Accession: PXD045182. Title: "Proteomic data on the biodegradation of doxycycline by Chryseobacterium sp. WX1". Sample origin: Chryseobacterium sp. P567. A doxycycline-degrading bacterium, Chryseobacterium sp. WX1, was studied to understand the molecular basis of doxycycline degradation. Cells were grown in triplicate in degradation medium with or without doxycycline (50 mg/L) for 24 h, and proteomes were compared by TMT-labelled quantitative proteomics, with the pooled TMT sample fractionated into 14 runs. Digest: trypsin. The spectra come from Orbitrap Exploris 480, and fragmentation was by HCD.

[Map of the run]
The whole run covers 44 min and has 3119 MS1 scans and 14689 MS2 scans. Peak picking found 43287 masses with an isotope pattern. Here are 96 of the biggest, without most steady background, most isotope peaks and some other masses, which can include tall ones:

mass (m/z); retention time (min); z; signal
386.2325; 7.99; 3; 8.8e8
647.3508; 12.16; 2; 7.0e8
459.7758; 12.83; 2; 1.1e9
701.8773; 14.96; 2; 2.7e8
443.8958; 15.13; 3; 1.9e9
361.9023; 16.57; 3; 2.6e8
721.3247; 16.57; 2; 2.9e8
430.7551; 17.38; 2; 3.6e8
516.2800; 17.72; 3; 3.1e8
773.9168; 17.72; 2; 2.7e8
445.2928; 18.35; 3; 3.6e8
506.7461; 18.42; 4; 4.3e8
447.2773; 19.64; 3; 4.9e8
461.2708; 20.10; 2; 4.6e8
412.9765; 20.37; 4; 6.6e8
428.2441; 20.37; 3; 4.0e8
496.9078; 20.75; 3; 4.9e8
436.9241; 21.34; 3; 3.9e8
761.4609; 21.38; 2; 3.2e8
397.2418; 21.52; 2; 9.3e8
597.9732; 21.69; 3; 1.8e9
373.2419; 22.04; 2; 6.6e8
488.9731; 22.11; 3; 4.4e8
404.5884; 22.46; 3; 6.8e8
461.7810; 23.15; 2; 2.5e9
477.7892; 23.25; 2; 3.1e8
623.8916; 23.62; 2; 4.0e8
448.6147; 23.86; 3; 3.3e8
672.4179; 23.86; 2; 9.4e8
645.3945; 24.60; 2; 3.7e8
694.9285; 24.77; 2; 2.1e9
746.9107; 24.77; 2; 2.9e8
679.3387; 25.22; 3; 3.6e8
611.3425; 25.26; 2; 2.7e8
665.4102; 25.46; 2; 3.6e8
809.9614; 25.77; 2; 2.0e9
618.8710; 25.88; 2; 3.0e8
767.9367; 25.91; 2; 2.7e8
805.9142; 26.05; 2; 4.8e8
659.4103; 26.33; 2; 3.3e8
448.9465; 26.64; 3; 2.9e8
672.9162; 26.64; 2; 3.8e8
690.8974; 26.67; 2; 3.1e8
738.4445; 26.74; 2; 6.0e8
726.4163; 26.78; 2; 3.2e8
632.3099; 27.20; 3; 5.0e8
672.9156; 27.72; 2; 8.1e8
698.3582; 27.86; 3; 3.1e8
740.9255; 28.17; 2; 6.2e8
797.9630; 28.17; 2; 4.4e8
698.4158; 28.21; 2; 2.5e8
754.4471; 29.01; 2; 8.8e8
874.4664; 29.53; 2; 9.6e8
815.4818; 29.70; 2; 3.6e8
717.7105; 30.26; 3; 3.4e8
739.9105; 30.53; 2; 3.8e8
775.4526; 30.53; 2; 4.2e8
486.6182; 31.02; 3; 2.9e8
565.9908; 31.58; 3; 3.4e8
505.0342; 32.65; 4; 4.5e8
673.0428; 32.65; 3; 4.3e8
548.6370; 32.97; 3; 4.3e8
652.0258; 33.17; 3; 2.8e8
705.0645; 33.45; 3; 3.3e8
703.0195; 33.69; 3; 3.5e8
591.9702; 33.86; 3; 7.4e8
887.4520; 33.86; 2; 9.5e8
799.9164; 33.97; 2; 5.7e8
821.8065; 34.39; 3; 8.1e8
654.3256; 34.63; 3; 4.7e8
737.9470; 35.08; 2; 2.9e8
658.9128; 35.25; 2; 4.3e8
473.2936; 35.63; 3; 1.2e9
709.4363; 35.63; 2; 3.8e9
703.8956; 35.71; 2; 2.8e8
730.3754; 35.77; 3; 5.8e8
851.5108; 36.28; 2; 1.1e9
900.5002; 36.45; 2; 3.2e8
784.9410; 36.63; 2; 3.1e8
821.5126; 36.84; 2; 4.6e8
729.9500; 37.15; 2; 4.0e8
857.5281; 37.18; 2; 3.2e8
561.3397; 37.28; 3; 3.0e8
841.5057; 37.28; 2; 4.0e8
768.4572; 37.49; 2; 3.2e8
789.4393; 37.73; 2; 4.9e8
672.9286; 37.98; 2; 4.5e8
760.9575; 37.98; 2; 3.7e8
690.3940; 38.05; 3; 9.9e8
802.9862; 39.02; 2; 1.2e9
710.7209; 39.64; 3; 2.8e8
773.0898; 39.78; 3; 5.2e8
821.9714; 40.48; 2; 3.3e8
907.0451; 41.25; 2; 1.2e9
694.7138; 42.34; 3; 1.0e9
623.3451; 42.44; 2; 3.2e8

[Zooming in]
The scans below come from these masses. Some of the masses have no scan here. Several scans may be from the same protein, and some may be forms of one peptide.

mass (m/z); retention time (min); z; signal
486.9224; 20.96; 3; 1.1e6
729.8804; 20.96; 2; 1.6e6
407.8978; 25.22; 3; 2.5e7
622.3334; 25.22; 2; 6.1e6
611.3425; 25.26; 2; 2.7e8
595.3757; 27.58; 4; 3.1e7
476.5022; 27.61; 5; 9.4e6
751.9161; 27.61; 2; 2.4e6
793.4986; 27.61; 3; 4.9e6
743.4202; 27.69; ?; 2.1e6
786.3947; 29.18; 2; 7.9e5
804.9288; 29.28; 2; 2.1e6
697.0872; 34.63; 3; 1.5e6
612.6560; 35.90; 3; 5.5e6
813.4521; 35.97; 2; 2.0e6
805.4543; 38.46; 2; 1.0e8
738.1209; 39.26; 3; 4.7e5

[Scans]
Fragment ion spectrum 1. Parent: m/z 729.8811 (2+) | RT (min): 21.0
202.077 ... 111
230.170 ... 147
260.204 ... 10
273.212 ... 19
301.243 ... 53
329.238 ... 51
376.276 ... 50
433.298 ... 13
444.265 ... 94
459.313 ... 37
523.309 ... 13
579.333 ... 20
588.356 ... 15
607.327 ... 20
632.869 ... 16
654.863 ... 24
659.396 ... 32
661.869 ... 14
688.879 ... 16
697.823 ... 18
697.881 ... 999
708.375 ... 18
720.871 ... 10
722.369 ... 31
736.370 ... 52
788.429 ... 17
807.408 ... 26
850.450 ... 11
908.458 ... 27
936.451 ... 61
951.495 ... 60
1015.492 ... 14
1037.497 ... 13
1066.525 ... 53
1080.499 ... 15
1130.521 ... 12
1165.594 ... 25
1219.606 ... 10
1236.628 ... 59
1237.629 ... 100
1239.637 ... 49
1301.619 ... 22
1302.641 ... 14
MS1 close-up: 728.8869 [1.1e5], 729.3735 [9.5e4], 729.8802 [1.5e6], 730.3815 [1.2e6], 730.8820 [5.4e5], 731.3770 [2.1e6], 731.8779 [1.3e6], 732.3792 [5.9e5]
Candidate sequences: {"(tmt)-VDYEAEM(ox)K(tmt)": "very strong, 99%"}
Peak identities: 376.28 [y1] | 523.31 [y2] | 1015.49 [y6] | 1130.52 [y7] | 329.24 [b1] | 444.27 [b2] | 607.33 [b3] | 736.37 [b4] | 807.41 [b5] | 936.45 [b6] | 459.31 [y2-CH4SO] | 588.36 [y3-CH4SO] | 659.40 [y4-CH4SO] | 788.43 [y5-CH4SO] | 951.50 [y6-CH4SO] | 1066.53 [y7-CH4SO] | 301.24 [a1] | 579.33 [a3] | 708.38 [a4] | 908.46 [a6] | 697.88 [precursor-CH4SO^2] | 720.87 [precursor-H2O^2] | 230.17 [cleaved tag]

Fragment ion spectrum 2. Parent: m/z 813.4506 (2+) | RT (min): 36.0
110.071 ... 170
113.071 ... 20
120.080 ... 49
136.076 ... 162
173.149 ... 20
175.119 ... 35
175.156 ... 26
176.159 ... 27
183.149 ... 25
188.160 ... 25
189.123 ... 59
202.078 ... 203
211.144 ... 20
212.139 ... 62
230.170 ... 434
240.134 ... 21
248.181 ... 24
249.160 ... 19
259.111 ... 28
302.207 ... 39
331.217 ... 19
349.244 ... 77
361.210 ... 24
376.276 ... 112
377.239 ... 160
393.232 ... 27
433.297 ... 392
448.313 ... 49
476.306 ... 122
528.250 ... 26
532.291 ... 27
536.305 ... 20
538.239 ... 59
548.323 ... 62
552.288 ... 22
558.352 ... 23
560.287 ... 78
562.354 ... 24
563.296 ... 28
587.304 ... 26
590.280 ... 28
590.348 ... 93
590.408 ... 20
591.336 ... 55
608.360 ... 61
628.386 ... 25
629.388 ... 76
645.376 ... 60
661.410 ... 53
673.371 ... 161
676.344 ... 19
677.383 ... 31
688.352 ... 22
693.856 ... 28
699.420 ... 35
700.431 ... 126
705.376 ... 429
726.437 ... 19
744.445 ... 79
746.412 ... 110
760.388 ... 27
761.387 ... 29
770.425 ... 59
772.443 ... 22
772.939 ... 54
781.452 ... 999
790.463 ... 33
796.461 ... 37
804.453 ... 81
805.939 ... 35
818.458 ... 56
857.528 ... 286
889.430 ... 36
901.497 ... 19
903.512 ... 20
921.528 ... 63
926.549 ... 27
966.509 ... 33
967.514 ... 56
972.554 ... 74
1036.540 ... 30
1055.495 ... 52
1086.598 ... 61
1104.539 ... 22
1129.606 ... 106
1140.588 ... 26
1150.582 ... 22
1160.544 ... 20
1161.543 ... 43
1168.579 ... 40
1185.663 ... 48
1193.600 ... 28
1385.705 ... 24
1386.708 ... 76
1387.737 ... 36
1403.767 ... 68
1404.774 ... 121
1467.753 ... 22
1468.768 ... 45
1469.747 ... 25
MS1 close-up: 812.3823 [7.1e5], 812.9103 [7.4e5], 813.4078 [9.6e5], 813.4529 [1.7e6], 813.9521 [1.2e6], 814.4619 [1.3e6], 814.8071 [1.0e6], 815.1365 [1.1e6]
Candidate sequences: {"(tmt)-FVNN(deam)LM(ox)LDGK(tmt)": "very strong, 98%"}
Peak identities: 376.28 [y1] | 433.30 [y2] | 548.32 [y3] | 661.41 [y4] | 921.53 [y6] | 1036.54 [y7] | 1150.58 [y8] | 377.24 [b1] | 476.31 [b2] | 590.35 [b3] | 705.38 [b4] | 818.46 [b5] | 1193.60 [b8] | 744.45 [y5-CH4SO] | 857.53 [y6-CH4SO] | 903.51 [y6-H2O] | 972.55 [y7-CH4SO] | 1086.60 [y8-CH4SO] | 1185.66 [y9-CH4SO] | 688.35 [b4-NH3] | 901.50 [b6-CH4SO] | 1129.61 [b8-CH4SO] | 349.24 [a1] | 448.31 [a2] | 562.35 [a3] | 677.38 [a4] | 790.46 [a5] | 781.45 [precursor-CH4SO^2] | 804.45 [precursor-H2O^2] | 120.08 [immonium F] | 230.17 [cleaved tag]

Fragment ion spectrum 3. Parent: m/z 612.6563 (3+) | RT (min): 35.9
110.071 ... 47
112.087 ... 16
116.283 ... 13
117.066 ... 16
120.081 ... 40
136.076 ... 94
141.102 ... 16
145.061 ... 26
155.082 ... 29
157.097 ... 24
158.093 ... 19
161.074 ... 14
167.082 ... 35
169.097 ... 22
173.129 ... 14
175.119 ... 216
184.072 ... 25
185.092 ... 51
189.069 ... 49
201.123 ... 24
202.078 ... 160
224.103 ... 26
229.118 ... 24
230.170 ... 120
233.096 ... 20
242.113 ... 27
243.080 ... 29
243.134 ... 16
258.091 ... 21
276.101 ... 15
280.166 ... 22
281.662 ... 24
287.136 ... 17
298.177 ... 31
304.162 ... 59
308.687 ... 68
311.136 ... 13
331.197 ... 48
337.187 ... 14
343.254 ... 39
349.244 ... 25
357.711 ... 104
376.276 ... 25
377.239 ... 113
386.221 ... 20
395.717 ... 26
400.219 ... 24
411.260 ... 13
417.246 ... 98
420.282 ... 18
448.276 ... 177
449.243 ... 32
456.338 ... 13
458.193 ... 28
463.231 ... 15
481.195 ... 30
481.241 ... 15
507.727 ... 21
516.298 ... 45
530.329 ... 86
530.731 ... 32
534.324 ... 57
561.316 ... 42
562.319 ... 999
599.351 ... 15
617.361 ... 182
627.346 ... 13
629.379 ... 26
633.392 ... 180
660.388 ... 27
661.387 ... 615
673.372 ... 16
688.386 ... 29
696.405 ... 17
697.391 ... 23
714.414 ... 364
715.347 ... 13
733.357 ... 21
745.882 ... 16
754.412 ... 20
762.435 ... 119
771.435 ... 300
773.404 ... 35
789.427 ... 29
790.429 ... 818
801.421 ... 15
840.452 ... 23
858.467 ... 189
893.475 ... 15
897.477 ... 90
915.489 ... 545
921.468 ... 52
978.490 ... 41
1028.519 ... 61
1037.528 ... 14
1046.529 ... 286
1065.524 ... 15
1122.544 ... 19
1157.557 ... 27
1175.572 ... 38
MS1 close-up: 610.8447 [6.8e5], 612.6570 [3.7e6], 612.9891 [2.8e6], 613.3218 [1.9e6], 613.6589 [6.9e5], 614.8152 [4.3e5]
Candidate sequences: {"(tmt)-FANVEMGSGPSLLER": "very strong, 99%"}
Peak identities: 175.12 [y1] | 304.16 [y2] | 417.25 [y3] | 530.33 [y4] | 617.36 [y5] | 714.41 [y6] | 357.71 [y6^2] | 771.44 [y7] | 386.22 [y7^2] | 858.47 [y8] | 915.49 [y9] | 1046.53 [y10] | 1175.57 [y11] | 377.24 [b1] | 448.28 [b2] | 562.32 [b3] | 661.39 [b4] | 790.43 [b5] | 921.47 [b6] | 978.49 [b7] | 1065.52 [b8] | 1122.54 [b9] | 158.09 [y1-NH3] | 287.14 [y2-NH3] | 400.22 [y3-NH3] | 599.35 [y5-H2O] | 696.41 [y6-H2O] | 697.39 [y6-NH3] | 754.41 [y7-NH3] | 840.45 [y8-H2O] | 897.48 [y9-H2O] | 449.24 [y9-H2O^2] | 1028.52 [y10-H2O] | 1157.56 [y11-H2O] | 773.40 [b5-NH3] | 349.24 [a1] | 420.28 [a2] | 534.32 [a3] | 633.39 [a4] | 762.44 [a5] | 893.48 [a6] | 1037.53 [a8] | 117.07 [internal-GS-CO] | 145.06 [internal-GS] | 155.08 [internal-GP] | 157.10 [internal-PS-CO] | 161.07 [internal-MG-CO] | 167.08 [internal-PS-H2O] | 173.13 [internal-SL-CO] | 185.09 [internal-PS] | 189.07 [internal-MG] | 201.12 [internal-SL] | 224.10 [internal-SGP-H2O] | 229.12 [internal-VE] | 242.11 [internal-SGP] | 243.13 [internal-LE] | 258.09 [internal-MGS-H2O] | 276.10 [internal-MGS] | 280.17 [internal-PSL-H2O] | 298.18 [internal-PSL] | 411.26 [internal-PSLL] | 112.09 [immonium R-NH3] | 120.08 [immonium F] | 230.17 [cleaved tag]

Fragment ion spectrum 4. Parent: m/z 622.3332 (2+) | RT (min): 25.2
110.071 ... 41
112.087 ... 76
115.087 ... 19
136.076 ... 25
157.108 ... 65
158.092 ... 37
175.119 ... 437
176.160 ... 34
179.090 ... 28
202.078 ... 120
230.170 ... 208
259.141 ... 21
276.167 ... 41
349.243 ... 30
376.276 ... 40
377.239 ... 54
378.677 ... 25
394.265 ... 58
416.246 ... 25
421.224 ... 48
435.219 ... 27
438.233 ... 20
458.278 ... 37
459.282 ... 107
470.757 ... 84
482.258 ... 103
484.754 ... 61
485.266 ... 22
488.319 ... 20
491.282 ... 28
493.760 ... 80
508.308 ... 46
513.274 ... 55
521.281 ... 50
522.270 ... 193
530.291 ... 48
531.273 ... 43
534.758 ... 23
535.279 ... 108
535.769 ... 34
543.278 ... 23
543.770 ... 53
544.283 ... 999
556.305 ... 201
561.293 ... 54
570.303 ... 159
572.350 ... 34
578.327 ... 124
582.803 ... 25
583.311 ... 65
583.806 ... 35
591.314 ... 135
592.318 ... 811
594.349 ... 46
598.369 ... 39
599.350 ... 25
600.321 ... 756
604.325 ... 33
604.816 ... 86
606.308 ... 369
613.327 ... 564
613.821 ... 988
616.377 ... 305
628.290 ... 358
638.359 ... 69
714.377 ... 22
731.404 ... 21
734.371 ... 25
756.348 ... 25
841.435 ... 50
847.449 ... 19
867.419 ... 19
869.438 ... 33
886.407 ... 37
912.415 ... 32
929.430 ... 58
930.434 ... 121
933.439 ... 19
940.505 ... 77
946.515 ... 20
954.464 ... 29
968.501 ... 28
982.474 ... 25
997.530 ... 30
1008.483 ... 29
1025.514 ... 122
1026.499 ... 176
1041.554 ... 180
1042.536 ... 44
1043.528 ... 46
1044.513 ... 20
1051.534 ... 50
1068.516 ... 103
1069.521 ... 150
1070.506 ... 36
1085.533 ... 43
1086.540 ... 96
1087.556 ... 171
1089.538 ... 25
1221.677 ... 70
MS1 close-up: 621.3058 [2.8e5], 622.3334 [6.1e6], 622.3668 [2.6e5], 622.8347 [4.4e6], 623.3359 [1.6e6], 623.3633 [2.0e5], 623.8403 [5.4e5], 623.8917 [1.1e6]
Candidate sequences: {"(tmt)-FNDQLVTR and a sodium ion in place of a proton (+21.982 Da), position not fixed by the fragments": "strong, 90%"}
Peak identities: 175.12 [y1] | 276.17 [y2] | 488.32 [y4] | 616.38 [y5] | 377.24 [b1] | 491.28 [b2] | 628.29 [b3] | 756.35 [b4] | 869.44 [b5] | 968.50 [b6] | 157.11 [y1-H2O] | 158.09 [y1-NH3] | 259.14 [y2-NH3] | 598.37 [y5-H2O] | 599.35 [y5-NH3] | 1051.53 [b7-H2O] | 349.24 [a1] | 841.44 [a5] | 940.51 [a6] | 613.33 [precursor-H2O^2] | 613.82 [precursor-NH3^2] | 112.09 [immonium R-NH3] | 230.17 [cleaved tag]

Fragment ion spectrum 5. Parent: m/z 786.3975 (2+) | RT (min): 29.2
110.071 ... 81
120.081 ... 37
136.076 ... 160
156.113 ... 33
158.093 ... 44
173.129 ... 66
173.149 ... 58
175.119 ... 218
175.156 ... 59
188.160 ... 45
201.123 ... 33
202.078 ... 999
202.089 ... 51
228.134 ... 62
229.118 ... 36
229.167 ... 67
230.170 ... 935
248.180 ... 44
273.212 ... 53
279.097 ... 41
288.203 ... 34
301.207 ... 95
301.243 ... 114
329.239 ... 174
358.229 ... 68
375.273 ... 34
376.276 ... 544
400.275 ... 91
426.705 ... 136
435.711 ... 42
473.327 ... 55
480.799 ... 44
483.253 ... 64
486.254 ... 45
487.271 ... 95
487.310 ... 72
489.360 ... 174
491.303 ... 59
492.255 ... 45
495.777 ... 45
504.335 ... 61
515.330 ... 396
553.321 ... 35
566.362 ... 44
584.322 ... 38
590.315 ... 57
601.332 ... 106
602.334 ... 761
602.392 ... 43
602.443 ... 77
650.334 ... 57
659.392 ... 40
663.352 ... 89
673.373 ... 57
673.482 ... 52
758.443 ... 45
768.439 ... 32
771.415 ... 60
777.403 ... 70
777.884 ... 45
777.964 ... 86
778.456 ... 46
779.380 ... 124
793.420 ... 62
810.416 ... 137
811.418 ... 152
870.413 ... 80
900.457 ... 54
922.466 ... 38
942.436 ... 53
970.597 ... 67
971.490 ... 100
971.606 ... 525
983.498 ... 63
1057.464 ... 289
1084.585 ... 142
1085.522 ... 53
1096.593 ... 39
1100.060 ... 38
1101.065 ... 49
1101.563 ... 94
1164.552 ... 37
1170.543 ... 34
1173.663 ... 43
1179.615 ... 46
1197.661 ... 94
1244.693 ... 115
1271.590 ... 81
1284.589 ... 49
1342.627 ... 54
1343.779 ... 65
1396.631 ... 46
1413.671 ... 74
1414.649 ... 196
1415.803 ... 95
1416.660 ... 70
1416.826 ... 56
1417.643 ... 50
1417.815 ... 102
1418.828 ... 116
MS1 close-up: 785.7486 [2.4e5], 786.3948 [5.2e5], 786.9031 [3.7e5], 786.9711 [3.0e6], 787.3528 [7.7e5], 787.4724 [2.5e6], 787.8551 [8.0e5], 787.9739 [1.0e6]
Candidate sequences: {"(tmt)-AGEYEYDINIR": "very strong, 99%"}
Peak identities: 175.12 [y1] | 288.20 [y2] | 515.33 [y4] | 793.42 [y6] | 922.47 [y7] | 1085.52 [y8] | 1271.59 [y10] | 301.21 [b1] | 358.23 [b2] | 487.27 [b3] | 650.33 [b4] | 779.38 [b5] | 942.44 [b6] | 1057.46 [b7] | 1170.54 [b8] | 1284.59 [b9] | 158.09 [y1-NH3] | 273.21 [a1] | 777.88 [precursor-NH3^2] | 136.08 [immonium Y] | 230.17 [cleaved tag]

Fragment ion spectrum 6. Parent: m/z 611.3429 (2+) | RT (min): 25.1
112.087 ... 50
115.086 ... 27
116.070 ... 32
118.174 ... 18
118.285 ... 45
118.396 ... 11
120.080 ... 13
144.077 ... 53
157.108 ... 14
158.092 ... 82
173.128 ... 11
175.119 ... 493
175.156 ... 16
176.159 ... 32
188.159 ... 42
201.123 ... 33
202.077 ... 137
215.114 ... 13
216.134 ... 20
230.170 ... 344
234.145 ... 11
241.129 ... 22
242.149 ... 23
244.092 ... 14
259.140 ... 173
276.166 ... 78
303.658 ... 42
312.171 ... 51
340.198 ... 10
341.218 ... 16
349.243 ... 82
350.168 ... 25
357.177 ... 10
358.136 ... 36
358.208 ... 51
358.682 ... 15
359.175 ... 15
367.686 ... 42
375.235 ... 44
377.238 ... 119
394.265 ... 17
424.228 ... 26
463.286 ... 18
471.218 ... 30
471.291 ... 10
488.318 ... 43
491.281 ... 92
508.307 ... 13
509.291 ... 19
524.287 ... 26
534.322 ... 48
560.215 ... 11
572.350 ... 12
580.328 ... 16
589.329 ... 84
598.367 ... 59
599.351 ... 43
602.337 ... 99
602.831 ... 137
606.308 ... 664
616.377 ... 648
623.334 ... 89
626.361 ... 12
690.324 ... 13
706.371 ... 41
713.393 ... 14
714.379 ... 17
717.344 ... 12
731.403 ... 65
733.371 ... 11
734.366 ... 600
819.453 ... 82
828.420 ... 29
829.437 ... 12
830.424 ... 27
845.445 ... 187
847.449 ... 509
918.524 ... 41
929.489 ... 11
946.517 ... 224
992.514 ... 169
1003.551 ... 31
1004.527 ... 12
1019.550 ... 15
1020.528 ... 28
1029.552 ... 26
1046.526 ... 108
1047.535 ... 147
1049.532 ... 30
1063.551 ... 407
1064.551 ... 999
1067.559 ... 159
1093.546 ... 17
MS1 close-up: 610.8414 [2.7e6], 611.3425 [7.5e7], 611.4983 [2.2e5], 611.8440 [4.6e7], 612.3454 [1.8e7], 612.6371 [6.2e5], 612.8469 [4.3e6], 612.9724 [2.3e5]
Compared with scan 4, the neutral mass is about 21.98 Da lighter. Recurring here: scan 4's b1, b2, y1, y2, y4 and y5. Shifted by that mass: scan 4's b3 to 606.31, b4 to 734.37, b5 to 847.45, b6 to 946.52.
Candidate sequences: {"(tmt)-FNDQLVTR": "very strong, 99%"}
Peak identities: 175.12 [y1] | 276.17 [y2] | 375.24 [y3] | 488.32 [y4] | 616.38 [y5] | 731.40 [y6] | 845.45 [y7] | 377.24 [b1] | 491.28 [b2] | 606.31 [b3] | 734.37 [b4] | 847.45 [b5] | 946.52 [b6] | 157.11 [y1-H2O] | 158.09 [y1-NH3] | 259.14 [y2-NH3] | 358.21 [y3-NH3] | 471.29 [y4-NH3] | 598.37 [y5-H2O] | 599.35 [y5-NH3] | 713.39 [y6-H2O] | 714.38 [y6-NH3] | 828.42 [y7-NH3] | 717.34 [b4-NH3] | 829.44 [b5-H2O] | 830.42 [b5-NH3] | 929.49 [b6-NH3] | 1029.55 [b7-H2O] | 349.24 [a1] | 463.29 [a2] | 706.37 [a4] | 819.45 [a5] | 918.52 [a6] | 602.34 [precursor-H2O^2] | 602.83 [precursor-NH3^2] | 173.13 [internal-VT-CO] | 201.12 [internal-VT] | 242.15 [internal-QL] | 244.09 [internal-DQ] | 341.22 [internal-QLV] | 357.18 [internal-DQL] | 358.14 [internal-NDQ] | 471.22 [internal-NDQL] | 112.09 [immonium R-NH3] | 120.08 [immonium F] | 230.17 [cleaved tag]

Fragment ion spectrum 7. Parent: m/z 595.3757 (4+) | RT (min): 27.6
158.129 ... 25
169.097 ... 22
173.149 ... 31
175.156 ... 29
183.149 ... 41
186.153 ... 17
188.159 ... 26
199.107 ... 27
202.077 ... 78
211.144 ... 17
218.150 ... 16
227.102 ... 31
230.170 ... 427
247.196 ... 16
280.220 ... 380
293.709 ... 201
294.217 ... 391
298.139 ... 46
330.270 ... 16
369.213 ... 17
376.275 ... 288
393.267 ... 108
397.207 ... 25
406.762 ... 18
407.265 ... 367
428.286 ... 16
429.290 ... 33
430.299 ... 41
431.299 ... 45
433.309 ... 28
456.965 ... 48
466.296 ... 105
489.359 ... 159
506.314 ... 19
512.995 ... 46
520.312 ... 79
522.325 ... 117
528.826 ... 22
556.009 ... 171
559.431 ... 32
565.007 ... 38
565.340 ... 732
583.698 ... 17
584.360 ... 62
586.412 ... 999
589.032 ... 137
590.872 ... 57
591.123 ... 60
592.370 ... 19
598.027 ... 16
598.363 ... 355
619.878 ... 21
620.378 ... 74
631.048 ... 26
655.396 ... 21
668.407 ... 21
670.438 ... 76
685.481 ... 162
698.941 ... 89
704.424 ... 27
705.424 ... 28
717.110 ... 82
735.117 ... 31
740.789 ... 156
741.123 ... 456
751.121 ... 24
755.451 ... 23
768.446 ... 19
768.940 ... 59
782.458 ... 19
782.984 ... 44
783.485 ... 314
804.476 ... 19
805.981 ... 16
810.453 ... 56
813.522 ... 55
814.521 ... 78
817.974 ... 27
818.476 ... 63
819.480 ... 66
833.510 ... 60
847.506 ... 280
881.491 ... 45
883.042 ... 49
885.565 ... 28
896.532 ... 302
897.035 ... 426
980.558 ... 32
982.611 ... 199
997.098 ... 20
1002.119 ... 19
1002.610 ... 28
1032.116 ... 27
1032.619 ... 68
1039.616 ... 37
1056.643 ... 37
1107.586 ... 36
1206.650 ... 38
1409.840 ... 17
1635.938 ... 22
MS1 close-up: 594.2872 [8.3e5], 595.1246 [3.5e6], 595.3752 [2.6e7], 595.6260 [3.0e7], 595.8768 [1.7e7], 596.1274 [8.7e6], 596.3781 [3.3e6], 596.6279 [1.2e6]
Candidate sequences: {"(tmt)-K(tmt)PEPEK(tmt)PAEVPLK(tmt)": "very strong, 99%"}
Peak identities: 376.28 [y1] | 489.36 [y2] | 586.41 [y3] | 293.71 [y3^2] | 685.48 [y4] | 814.52 [y5] | 885.57 [y6] | 982.61 [y7] | 670.44 [y8^2] | 783.49 [y10^2] | 896.53 [y12^2] | 598.03 [y12^3] | 294.22 [b1^2] | 813.52 [b3] | 407.27 [b3^2] | 1039.62 [b5] | 520.31 [b5^2] | 698.94 [b6^2] | 466.30 [b6^3] | 782.98 [b8^2] | 522.33 [b8^3] | 847.51 [b9^2] | 565.34 [b9^3] | 897.04 [b10^2] | 598.36 [b10^3] | 668.41 [b12^3] | 559.43 [a1] | 590.87 [precursor-H2O^4] | 591.12 [precursor-NH3^4] | 169.10 [internal-PA] | 183.15 [internal-PL-CO] | 199.11 [internal-PE-CO] | 211.14 [internal-PL] | 227.10 [internal-PE] | 298.14 [internal-PAE] | 397.21 [internal-PAEV] | 584.36 [internal-PEK(tmt)] | 655.40 [internal-EK(tmt)PA] | 810.45 [internal-PEPEK(tmt)] | 881.49 [internal-PEK(tmt)PAE] | 230.17 [cleaved tag]

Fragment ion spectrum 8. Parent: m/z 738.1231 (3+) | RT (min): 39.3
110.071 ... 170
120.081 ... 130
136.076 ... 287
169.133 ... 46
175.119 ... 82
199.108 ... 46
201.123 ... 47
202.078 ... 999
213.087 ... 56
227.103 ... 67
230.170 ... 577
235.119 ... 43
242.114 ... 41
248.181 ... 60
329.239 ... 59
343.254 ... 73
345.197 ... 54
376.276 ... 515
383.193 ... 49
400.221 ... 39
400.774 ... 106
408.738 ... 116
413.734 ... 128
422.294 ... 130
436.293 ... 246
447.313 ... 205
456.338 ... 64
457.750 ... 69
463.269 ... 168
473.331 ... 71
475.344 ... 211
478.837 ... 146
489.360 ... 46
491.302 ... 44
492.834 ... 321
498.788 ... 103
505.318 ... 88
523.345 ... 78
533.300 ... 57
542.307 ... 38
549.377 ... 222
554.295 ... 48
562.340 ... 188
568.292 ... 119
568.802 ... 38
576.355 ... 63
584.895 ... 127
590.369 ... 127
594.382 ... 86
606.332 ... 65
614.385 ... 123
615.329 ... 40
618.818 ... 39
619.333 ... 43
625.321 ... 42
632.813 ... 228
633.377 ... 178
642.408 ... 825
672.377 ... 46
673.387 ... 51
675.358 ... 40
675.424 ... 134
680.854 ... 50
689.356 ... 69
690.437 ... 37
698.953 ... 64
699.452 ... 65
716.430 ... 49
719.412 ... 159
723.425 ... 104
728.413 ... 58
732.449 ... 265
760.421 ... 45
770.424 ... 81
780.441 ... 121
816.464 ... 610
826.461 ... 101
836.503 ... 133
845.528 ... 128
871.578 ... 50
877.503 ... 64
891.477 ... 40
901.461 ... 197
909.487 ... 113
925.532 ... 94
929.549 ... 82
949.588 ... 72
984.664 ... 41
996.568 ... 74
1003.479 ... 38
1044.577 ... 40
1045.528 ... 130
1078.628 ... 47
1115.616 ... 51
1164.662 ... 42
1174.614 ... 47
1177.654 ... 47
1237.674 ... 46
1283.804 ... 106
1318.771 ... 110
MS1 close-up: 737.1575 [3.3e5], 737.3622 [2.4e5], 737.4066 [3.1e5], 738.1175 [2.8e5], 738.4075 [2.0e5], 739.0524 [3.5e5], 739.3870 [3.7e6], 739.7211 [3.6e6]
Candidate sequences: {"(tmt)-K(tmt)VNAILADLPEDVK(tmt)": "very strong, 99%"}
Peak identities: 376.28 [y1] | 475.34 [y2] | 590.37 [y3] | 719.41 [y4] | 816.46 [y5] | 408.74 [y5^2] | 929.55 [y6] | 1044.58 [y7] | 1115.62 [y8] | 400.77 [b3^2] | 871.58 [b4] | 436.29 [b4^2] | 984.66 [b5] | 492.83 [b5^2] | 549.38 [b6^2] | 584.90 [b7^2] | 1283.80 [b8] | 642.41 [b8^2] | 698.95 [b9^2] | 400.22 [y5-NH3^2] | 690.44 [b9-NH3^2] | 732.45 [precursor-NH3^3] | 230.17 [cleaved tag] | 699.45 [b9^2+i]

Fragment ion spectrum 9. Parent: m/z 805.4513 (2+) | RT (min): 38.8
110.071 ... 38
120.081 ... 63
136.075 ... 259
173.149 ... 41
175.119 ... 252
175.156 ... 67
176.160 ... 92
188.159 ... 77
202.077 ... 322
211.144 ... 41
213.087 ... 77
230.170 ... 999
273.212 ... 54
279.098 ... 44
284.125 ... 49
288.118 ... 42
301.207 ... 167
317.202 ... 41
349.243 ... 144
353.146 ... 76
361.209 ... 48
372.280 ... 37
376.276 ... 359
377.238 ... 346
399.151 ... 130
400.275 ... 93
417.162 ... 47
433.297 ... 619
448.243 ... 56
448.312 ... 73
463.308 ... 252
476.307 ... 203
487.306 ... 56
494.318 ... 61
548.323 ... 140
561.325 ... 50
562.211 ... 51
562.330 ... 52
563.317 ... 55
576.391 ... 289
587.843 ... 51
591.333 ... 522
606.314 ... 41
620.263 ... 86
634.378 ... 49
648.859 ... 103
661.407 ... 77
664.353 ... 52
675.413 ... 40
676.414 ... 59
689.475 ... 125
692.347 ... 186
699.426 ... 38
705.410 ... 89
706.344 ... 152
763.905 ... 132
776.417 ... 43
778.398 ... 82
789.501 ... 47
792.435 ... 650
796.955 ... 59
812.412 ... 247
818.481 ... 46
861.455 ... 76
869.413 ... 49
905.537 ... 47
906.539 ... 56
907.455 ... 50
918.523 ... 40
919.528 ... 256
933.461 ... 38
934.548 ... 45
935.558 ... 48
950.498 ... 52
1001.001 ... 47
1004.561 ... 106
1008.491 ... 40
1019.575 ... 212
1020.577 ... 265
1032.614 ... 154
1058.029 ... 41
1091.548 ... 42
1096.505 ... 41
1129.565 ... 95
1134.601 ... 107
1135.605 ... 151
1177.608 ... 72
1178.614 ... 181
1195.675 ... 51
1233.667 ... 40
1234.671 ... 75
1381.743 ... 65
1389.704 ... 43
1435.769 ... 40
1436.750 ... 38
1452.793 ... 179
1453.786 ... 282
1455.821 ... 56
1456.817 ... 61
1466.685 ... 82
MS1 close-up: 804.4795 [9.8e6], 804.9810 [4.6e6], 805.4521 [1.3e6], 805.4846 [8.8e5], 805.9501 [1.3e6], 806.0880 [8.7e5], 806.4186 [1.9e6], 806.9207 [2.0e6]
Against scan 2, this peptide measures about 16.00 Da lighter. Shared peaks include scan 2's b1, b2, y1, y2, y3 and y4. Moved by the same mass: scan 2's b8 to 1177.61, y6 to 905.54, y8 to 1134.60.
Candidate sequences: {"(tmt)-FVN(deam)NLMLDGK(tmt)": "very strong, 99%"}
Peak identities: 376.28 [y1] | 433.30 [y2] | 548.32 [y3] | 661.41 [y4] | 905.54 [y6] | 1019.58 [y7] | 1134.60 [y8] | 1233.67 [y9] | 377.24 [b1] | 476.31 [b2] | 591.33 [b3] | 1177.61 [b8] | 349.24 [a1] | 448.31 [a2] | 120.08 [immonium F] | 230.17 [cleaved tag] | 1020.58 [y7+i] | 1135.61 [y8+i]

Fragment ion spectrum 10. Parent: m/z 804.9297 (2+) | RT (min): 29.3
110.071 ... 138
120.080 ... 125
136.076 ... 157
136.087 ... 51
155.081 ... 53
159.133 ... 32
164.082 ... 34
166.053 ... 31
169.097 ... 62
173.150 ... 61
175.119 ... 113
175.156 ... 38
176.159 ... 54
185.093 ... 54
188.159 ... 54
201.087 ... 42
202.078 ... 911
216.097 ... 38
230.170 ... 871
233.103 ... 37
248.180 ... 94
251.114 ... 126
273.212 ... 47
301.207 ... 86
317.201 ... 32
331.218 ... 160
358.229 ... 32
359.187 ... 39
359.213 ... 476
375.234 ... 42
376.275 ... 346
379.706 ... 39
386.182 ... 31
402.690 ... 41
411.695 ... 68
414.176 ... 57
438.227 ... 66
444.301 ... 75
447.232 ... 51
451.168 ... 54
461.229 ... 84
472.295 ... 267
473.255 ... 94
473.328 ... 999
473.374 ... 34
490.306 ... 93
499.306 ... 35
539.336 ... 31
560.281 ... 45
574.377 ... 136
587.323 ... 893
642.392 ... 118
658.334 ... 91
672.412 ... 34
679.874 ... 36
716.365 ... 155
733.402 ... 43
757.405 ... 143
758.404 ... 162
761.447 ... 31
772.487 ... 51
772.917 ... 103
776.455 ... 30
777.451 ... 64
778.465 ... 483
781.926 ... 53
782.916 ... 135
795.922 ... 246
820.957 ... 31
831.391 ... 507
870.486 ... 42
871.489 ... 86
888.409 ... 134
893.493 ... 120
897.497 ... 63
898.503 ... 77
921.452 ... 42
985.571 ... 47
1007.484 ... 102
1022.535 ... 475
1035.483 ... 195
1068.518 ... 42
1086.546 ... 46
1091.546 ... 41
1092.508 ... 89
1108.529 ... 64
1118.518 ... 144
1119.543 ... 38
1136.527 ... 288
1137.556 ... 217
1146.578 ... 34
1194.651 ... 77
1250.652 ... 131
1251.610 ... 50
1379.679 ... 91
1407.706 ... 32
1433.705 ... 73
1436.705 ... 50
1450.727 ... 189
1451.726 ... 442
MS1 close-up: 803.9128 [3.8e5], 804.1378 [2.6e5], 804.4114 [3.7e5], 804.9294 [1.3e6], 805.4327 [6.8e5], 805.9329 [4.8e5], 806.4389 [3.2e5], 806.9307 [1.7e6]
Candidate sequences: {"(tmt)-ELN(deam)EDGFTPK(tmt)": "very strong, 99%"}
Peak identities: 376.28 [y1] | 473.33 [y2] | 574.38 [y3] | 778.47 [y5] | 893.49 [y6] | 1022.54 [y7] | 1137.56 [y8] | 1250.65 [y9] | 359.21 [b1] | 472.30 [b2] | 587.32 [b3] | 716.37 [b4] | 831.39 [b5] | 888.41 [b6] | 1035.48 [b7] | 1136.53 [b8] | 1119.54 [y8-H2O] | 560.28 [y8-H2O^2] | 1118.52 [b8-H2O] | 331.22 [a1] | 444.30 [a2] | 1007.48 [a7] | 1108.53 [a8] | 795.92 [precursor-H2O^2] | 120.08 [immonium F] | 230.17 [cleaved tag]

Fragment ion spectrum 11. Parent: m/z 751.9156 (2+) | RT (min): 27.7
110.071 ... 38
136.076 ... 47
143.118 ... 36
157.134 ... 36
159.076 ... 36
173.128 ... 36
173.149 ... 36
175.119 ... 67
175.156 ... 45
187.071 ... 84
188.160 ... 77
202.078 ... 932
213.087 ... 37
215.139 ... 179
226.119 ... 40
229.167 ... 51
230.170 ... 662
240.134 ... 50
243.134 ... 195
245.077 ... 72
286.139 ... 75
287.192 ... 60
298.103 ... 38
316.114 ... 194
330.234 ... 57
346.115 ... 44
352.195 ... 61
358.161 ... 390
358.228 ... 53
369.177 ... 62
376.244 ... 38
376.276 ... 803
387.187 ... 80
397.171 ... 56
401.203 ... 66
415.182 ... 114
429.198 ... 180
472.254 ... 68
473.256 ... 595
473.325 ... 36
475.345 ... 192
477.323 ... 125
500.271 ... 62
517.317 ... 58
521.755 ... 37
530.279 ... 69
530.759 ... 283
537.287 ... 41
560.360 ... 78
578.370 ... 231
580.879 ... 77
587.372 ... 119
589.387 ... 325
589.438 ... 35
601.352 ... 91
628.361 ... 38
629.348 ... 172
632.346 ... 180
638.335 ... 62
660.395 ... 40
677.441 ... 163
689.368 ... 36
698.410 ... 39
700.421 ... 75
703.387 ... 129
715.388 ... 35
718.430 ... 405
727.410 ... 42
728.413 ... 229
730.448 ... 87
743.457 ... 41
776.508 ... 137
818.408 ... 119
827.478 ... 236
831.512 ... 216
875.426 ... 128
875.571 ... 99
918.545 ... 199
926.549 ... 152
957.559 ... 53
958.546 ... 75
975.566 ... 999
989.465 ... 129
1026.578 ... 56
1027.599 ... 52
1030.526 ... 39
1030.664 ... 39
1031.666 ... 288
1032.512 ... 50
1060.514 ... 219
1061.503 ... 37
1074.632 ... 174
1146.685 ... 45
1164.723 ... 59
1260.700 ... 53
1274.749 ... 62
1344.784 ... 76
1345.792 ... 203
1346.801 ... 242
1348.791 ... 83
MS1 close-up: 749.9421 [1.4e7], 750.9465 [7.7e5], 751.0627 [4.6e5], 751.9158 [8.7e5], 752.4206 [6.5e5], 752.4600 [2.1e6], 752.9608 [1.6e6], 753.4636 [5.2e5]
Candidate sequences: {"IEDAVGSLENVK(tmt)": "very strong, 99%"}
Peak identities: 376.28 [y1] | 475.35 [y2] | 589.39 [y3] | 718.43 [y4] | 831.51 [y5] | 918.55 [y6] | 975.57 [y7] | 1074.63 [y8] | 1260.70 [y10] | 243.13 [b2] | 358.16 [b3] | 429.20 [b4] | 700.42 [y4-H2O] | 957.56 [y7-H2O] | 958.55 [y7-NH3] | 215.14 [a2] | 401.20 [a4] | 286.14 [internal-DAV] | 298.10 [internal-EDA-H2O] | 316.11 [internal-EDA] | 387.19 [internal-GSLE] | 415.18 [internal-EDAV] | 230.17 [cleaved tag]

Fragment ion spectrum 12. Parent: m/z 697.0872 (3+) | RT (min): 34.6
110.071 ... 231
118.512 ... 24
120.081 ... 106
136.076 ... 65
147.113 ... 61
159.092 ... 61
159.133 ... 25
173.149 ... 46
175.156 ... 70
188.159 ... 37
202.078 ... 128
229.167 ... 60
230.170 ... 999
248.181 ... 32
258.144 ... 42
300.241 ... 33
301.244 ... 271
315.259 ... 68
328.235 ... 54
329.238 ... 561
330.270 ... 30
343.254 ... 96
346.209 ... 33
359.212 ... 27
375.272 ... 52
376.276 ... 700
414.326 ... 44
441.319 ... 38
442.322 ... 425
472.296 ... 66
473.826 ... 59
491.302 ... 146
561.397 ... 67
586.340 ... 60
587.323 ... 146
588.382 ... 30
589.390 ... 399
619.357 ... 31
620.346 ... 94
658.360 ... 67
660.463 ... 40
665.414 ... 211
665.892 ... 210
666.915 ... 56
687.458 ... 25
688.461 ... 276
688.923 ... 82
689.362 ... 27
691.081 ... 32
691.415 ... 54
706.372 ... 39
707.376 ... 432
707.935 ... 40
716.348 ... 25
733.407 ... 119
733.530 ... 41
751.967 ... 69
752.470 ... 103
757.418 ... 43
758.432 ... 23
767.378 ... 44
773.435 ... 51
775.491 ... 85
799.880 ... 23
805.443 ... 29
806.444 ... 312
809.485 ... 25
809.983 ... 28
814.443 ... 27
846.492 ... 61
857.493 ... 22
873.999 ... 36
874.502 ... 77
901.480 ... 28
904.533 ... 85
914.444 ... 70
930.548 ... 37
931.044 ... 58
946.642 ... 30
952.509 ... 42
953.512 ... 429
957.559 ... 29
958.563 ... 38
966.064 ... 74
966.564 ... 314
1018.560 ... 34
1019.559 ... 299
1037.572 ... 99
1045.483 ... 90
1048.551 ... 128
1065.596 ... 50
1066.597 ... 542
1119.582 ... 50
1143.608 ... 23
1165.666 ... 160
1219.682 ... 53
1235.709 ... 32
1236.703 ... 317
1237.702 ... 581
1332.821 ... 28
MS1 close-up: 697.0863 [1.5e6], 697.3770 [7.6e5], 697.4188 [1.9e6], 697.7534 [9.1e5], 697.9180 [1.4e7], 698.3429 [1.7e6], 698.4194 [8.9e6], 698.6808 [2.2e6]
Candidate sequences: {"(tmt)-IEDAVGSLENVK(tmt)K(tmt)": "strong, 90%"}
Peak identities: 376.28 [y1] | 733.53 [y2] | 946.64 [y4] | 473.83 [y4^2] | 1332.82 [y8] | 666.92 [y8^2] | 751.97 [y10^2] | 809.49 [y11^2] | 874.00 [y12^2] | 343.25 [b1] | 472.30 [b2] | 587.32 [b3] | 658.36 [b4] | 814.44 [b6] | 901.48 [b7] | 1143.61 [b9] | 857.49 [b12^2] | 707.94 [y9-NH3^2] | 315.26 [a1] | 691.08 [precursor-H2O^3] | 691.42 [precursor-NH3^3] | 230.17 [cleaved tag] | 752.47 [y10^2+i] | 809.98 [y11^2+i]

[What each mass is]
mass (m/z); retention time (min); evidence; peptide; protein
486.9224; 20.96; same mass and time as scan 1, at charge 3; (tmt)-VDYEAEM(ox)K(tmt); Efflux RND transporter permease subunit (A0A411DQD1)
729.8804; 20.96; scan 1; (tmt)-VDYEAEM(ox)K(tmt); Efflux RND transporter permease subunit (A0A411DQD1)
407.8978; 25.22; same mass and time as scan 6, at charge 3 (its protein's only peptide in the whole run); (tmt)-FNDQLVTR; rpsG (rests on one peptide)
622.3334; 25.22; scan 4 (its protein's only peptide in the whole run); (tmt)-FNDQLVTR, carrying a sodium ion in place of a proton (+21.982 Da) at an undetermined site; rpsG (rests on one peptide)
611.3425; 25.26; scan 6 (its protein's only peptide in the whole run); (tmt)-FNDQLVTR; rpsG (rests on one peptide)
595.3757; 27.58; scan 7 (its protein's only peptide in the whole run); (tmt)-K(tmt)PEPEK(tmt)PAEVPLK(tmt); N-acetylmuramoyl-L-alanine amidase (A0A411DU74) (rests on one peptide)
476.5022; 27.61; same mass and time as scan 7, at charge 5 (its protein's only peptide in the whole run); (tmt)-K(tmt)PEPEK(tmt)PAEVPLK(tmt); N-acetylmuramoyl-L-alanine amidase (A0A411DU74) (rests on one peptide)
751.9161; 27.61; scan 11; IEDAVGSLENVK(tmt); Efflux RND transporter permease subunit (A0A411DQD1)
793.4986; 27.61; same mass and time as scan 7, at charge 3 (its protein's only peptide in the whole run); (tmt)-K(tmt)PEPEK(tmt)PAEVPLK(tmt); N-acetylmuramoyl-L-alanine amidase (A0A411DU74) (rests on one peptide)
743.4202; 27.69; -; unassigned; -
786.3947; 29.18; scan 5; (tmt)-AGEYEYDINIR; Efflux RND transporter permease subunit (A0A411DQD1)
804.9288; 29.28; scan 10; (tmt)-ELN(deam)EDGFTPK(tmt); Efflux RND transporter permease subunit (A0A411DQD1)
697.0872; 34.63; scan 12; (tmt)-IEDAVGSLENVK(tmt)K(tmt); Efflux RND transporter permease subunit (A0A411DQD1)
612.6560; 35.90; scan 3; (tmt)-FANVEMGSGPSLLER; Efflux RND transporter permease subunit (A0A411DQD1)
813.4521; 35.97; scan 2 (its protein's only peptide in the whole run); (tmt)-FVNN(deam)LM(ox)LDGK(tmt); rpsG (rests on one peptide)
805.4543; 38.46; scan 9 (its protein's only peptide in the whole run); (tmt)-FVN(deam)NLMLDGK(tmt); rpsG (rests on one peptide)
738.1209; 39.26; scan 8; (tmt)-K(tmt)VNAILADLPEDVK(tmt); Efflux RND transporter permease subunit (A0A411DQD1)

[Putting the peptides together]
- Scans 1, 3, 5, 8, 10, 11 and 12: 7 peptides of Efflux RND transporter permease subunit (EU348_15835, A0A411DQD1, Chryseobacterium indologenes). These scans cover residues 67-79, 111-124, 756-766, 796-810, 1035-1042 and 1049-1058 of its 1062 residues.
- Scans 2, 4, 6 and 9: 2 peptides of Small ribosomal subunit protein uS7 (rpsG, A0A1Z3W7D7, Chryseobacterium indologenes). These scans cover residues 17-34 of its 158 residues.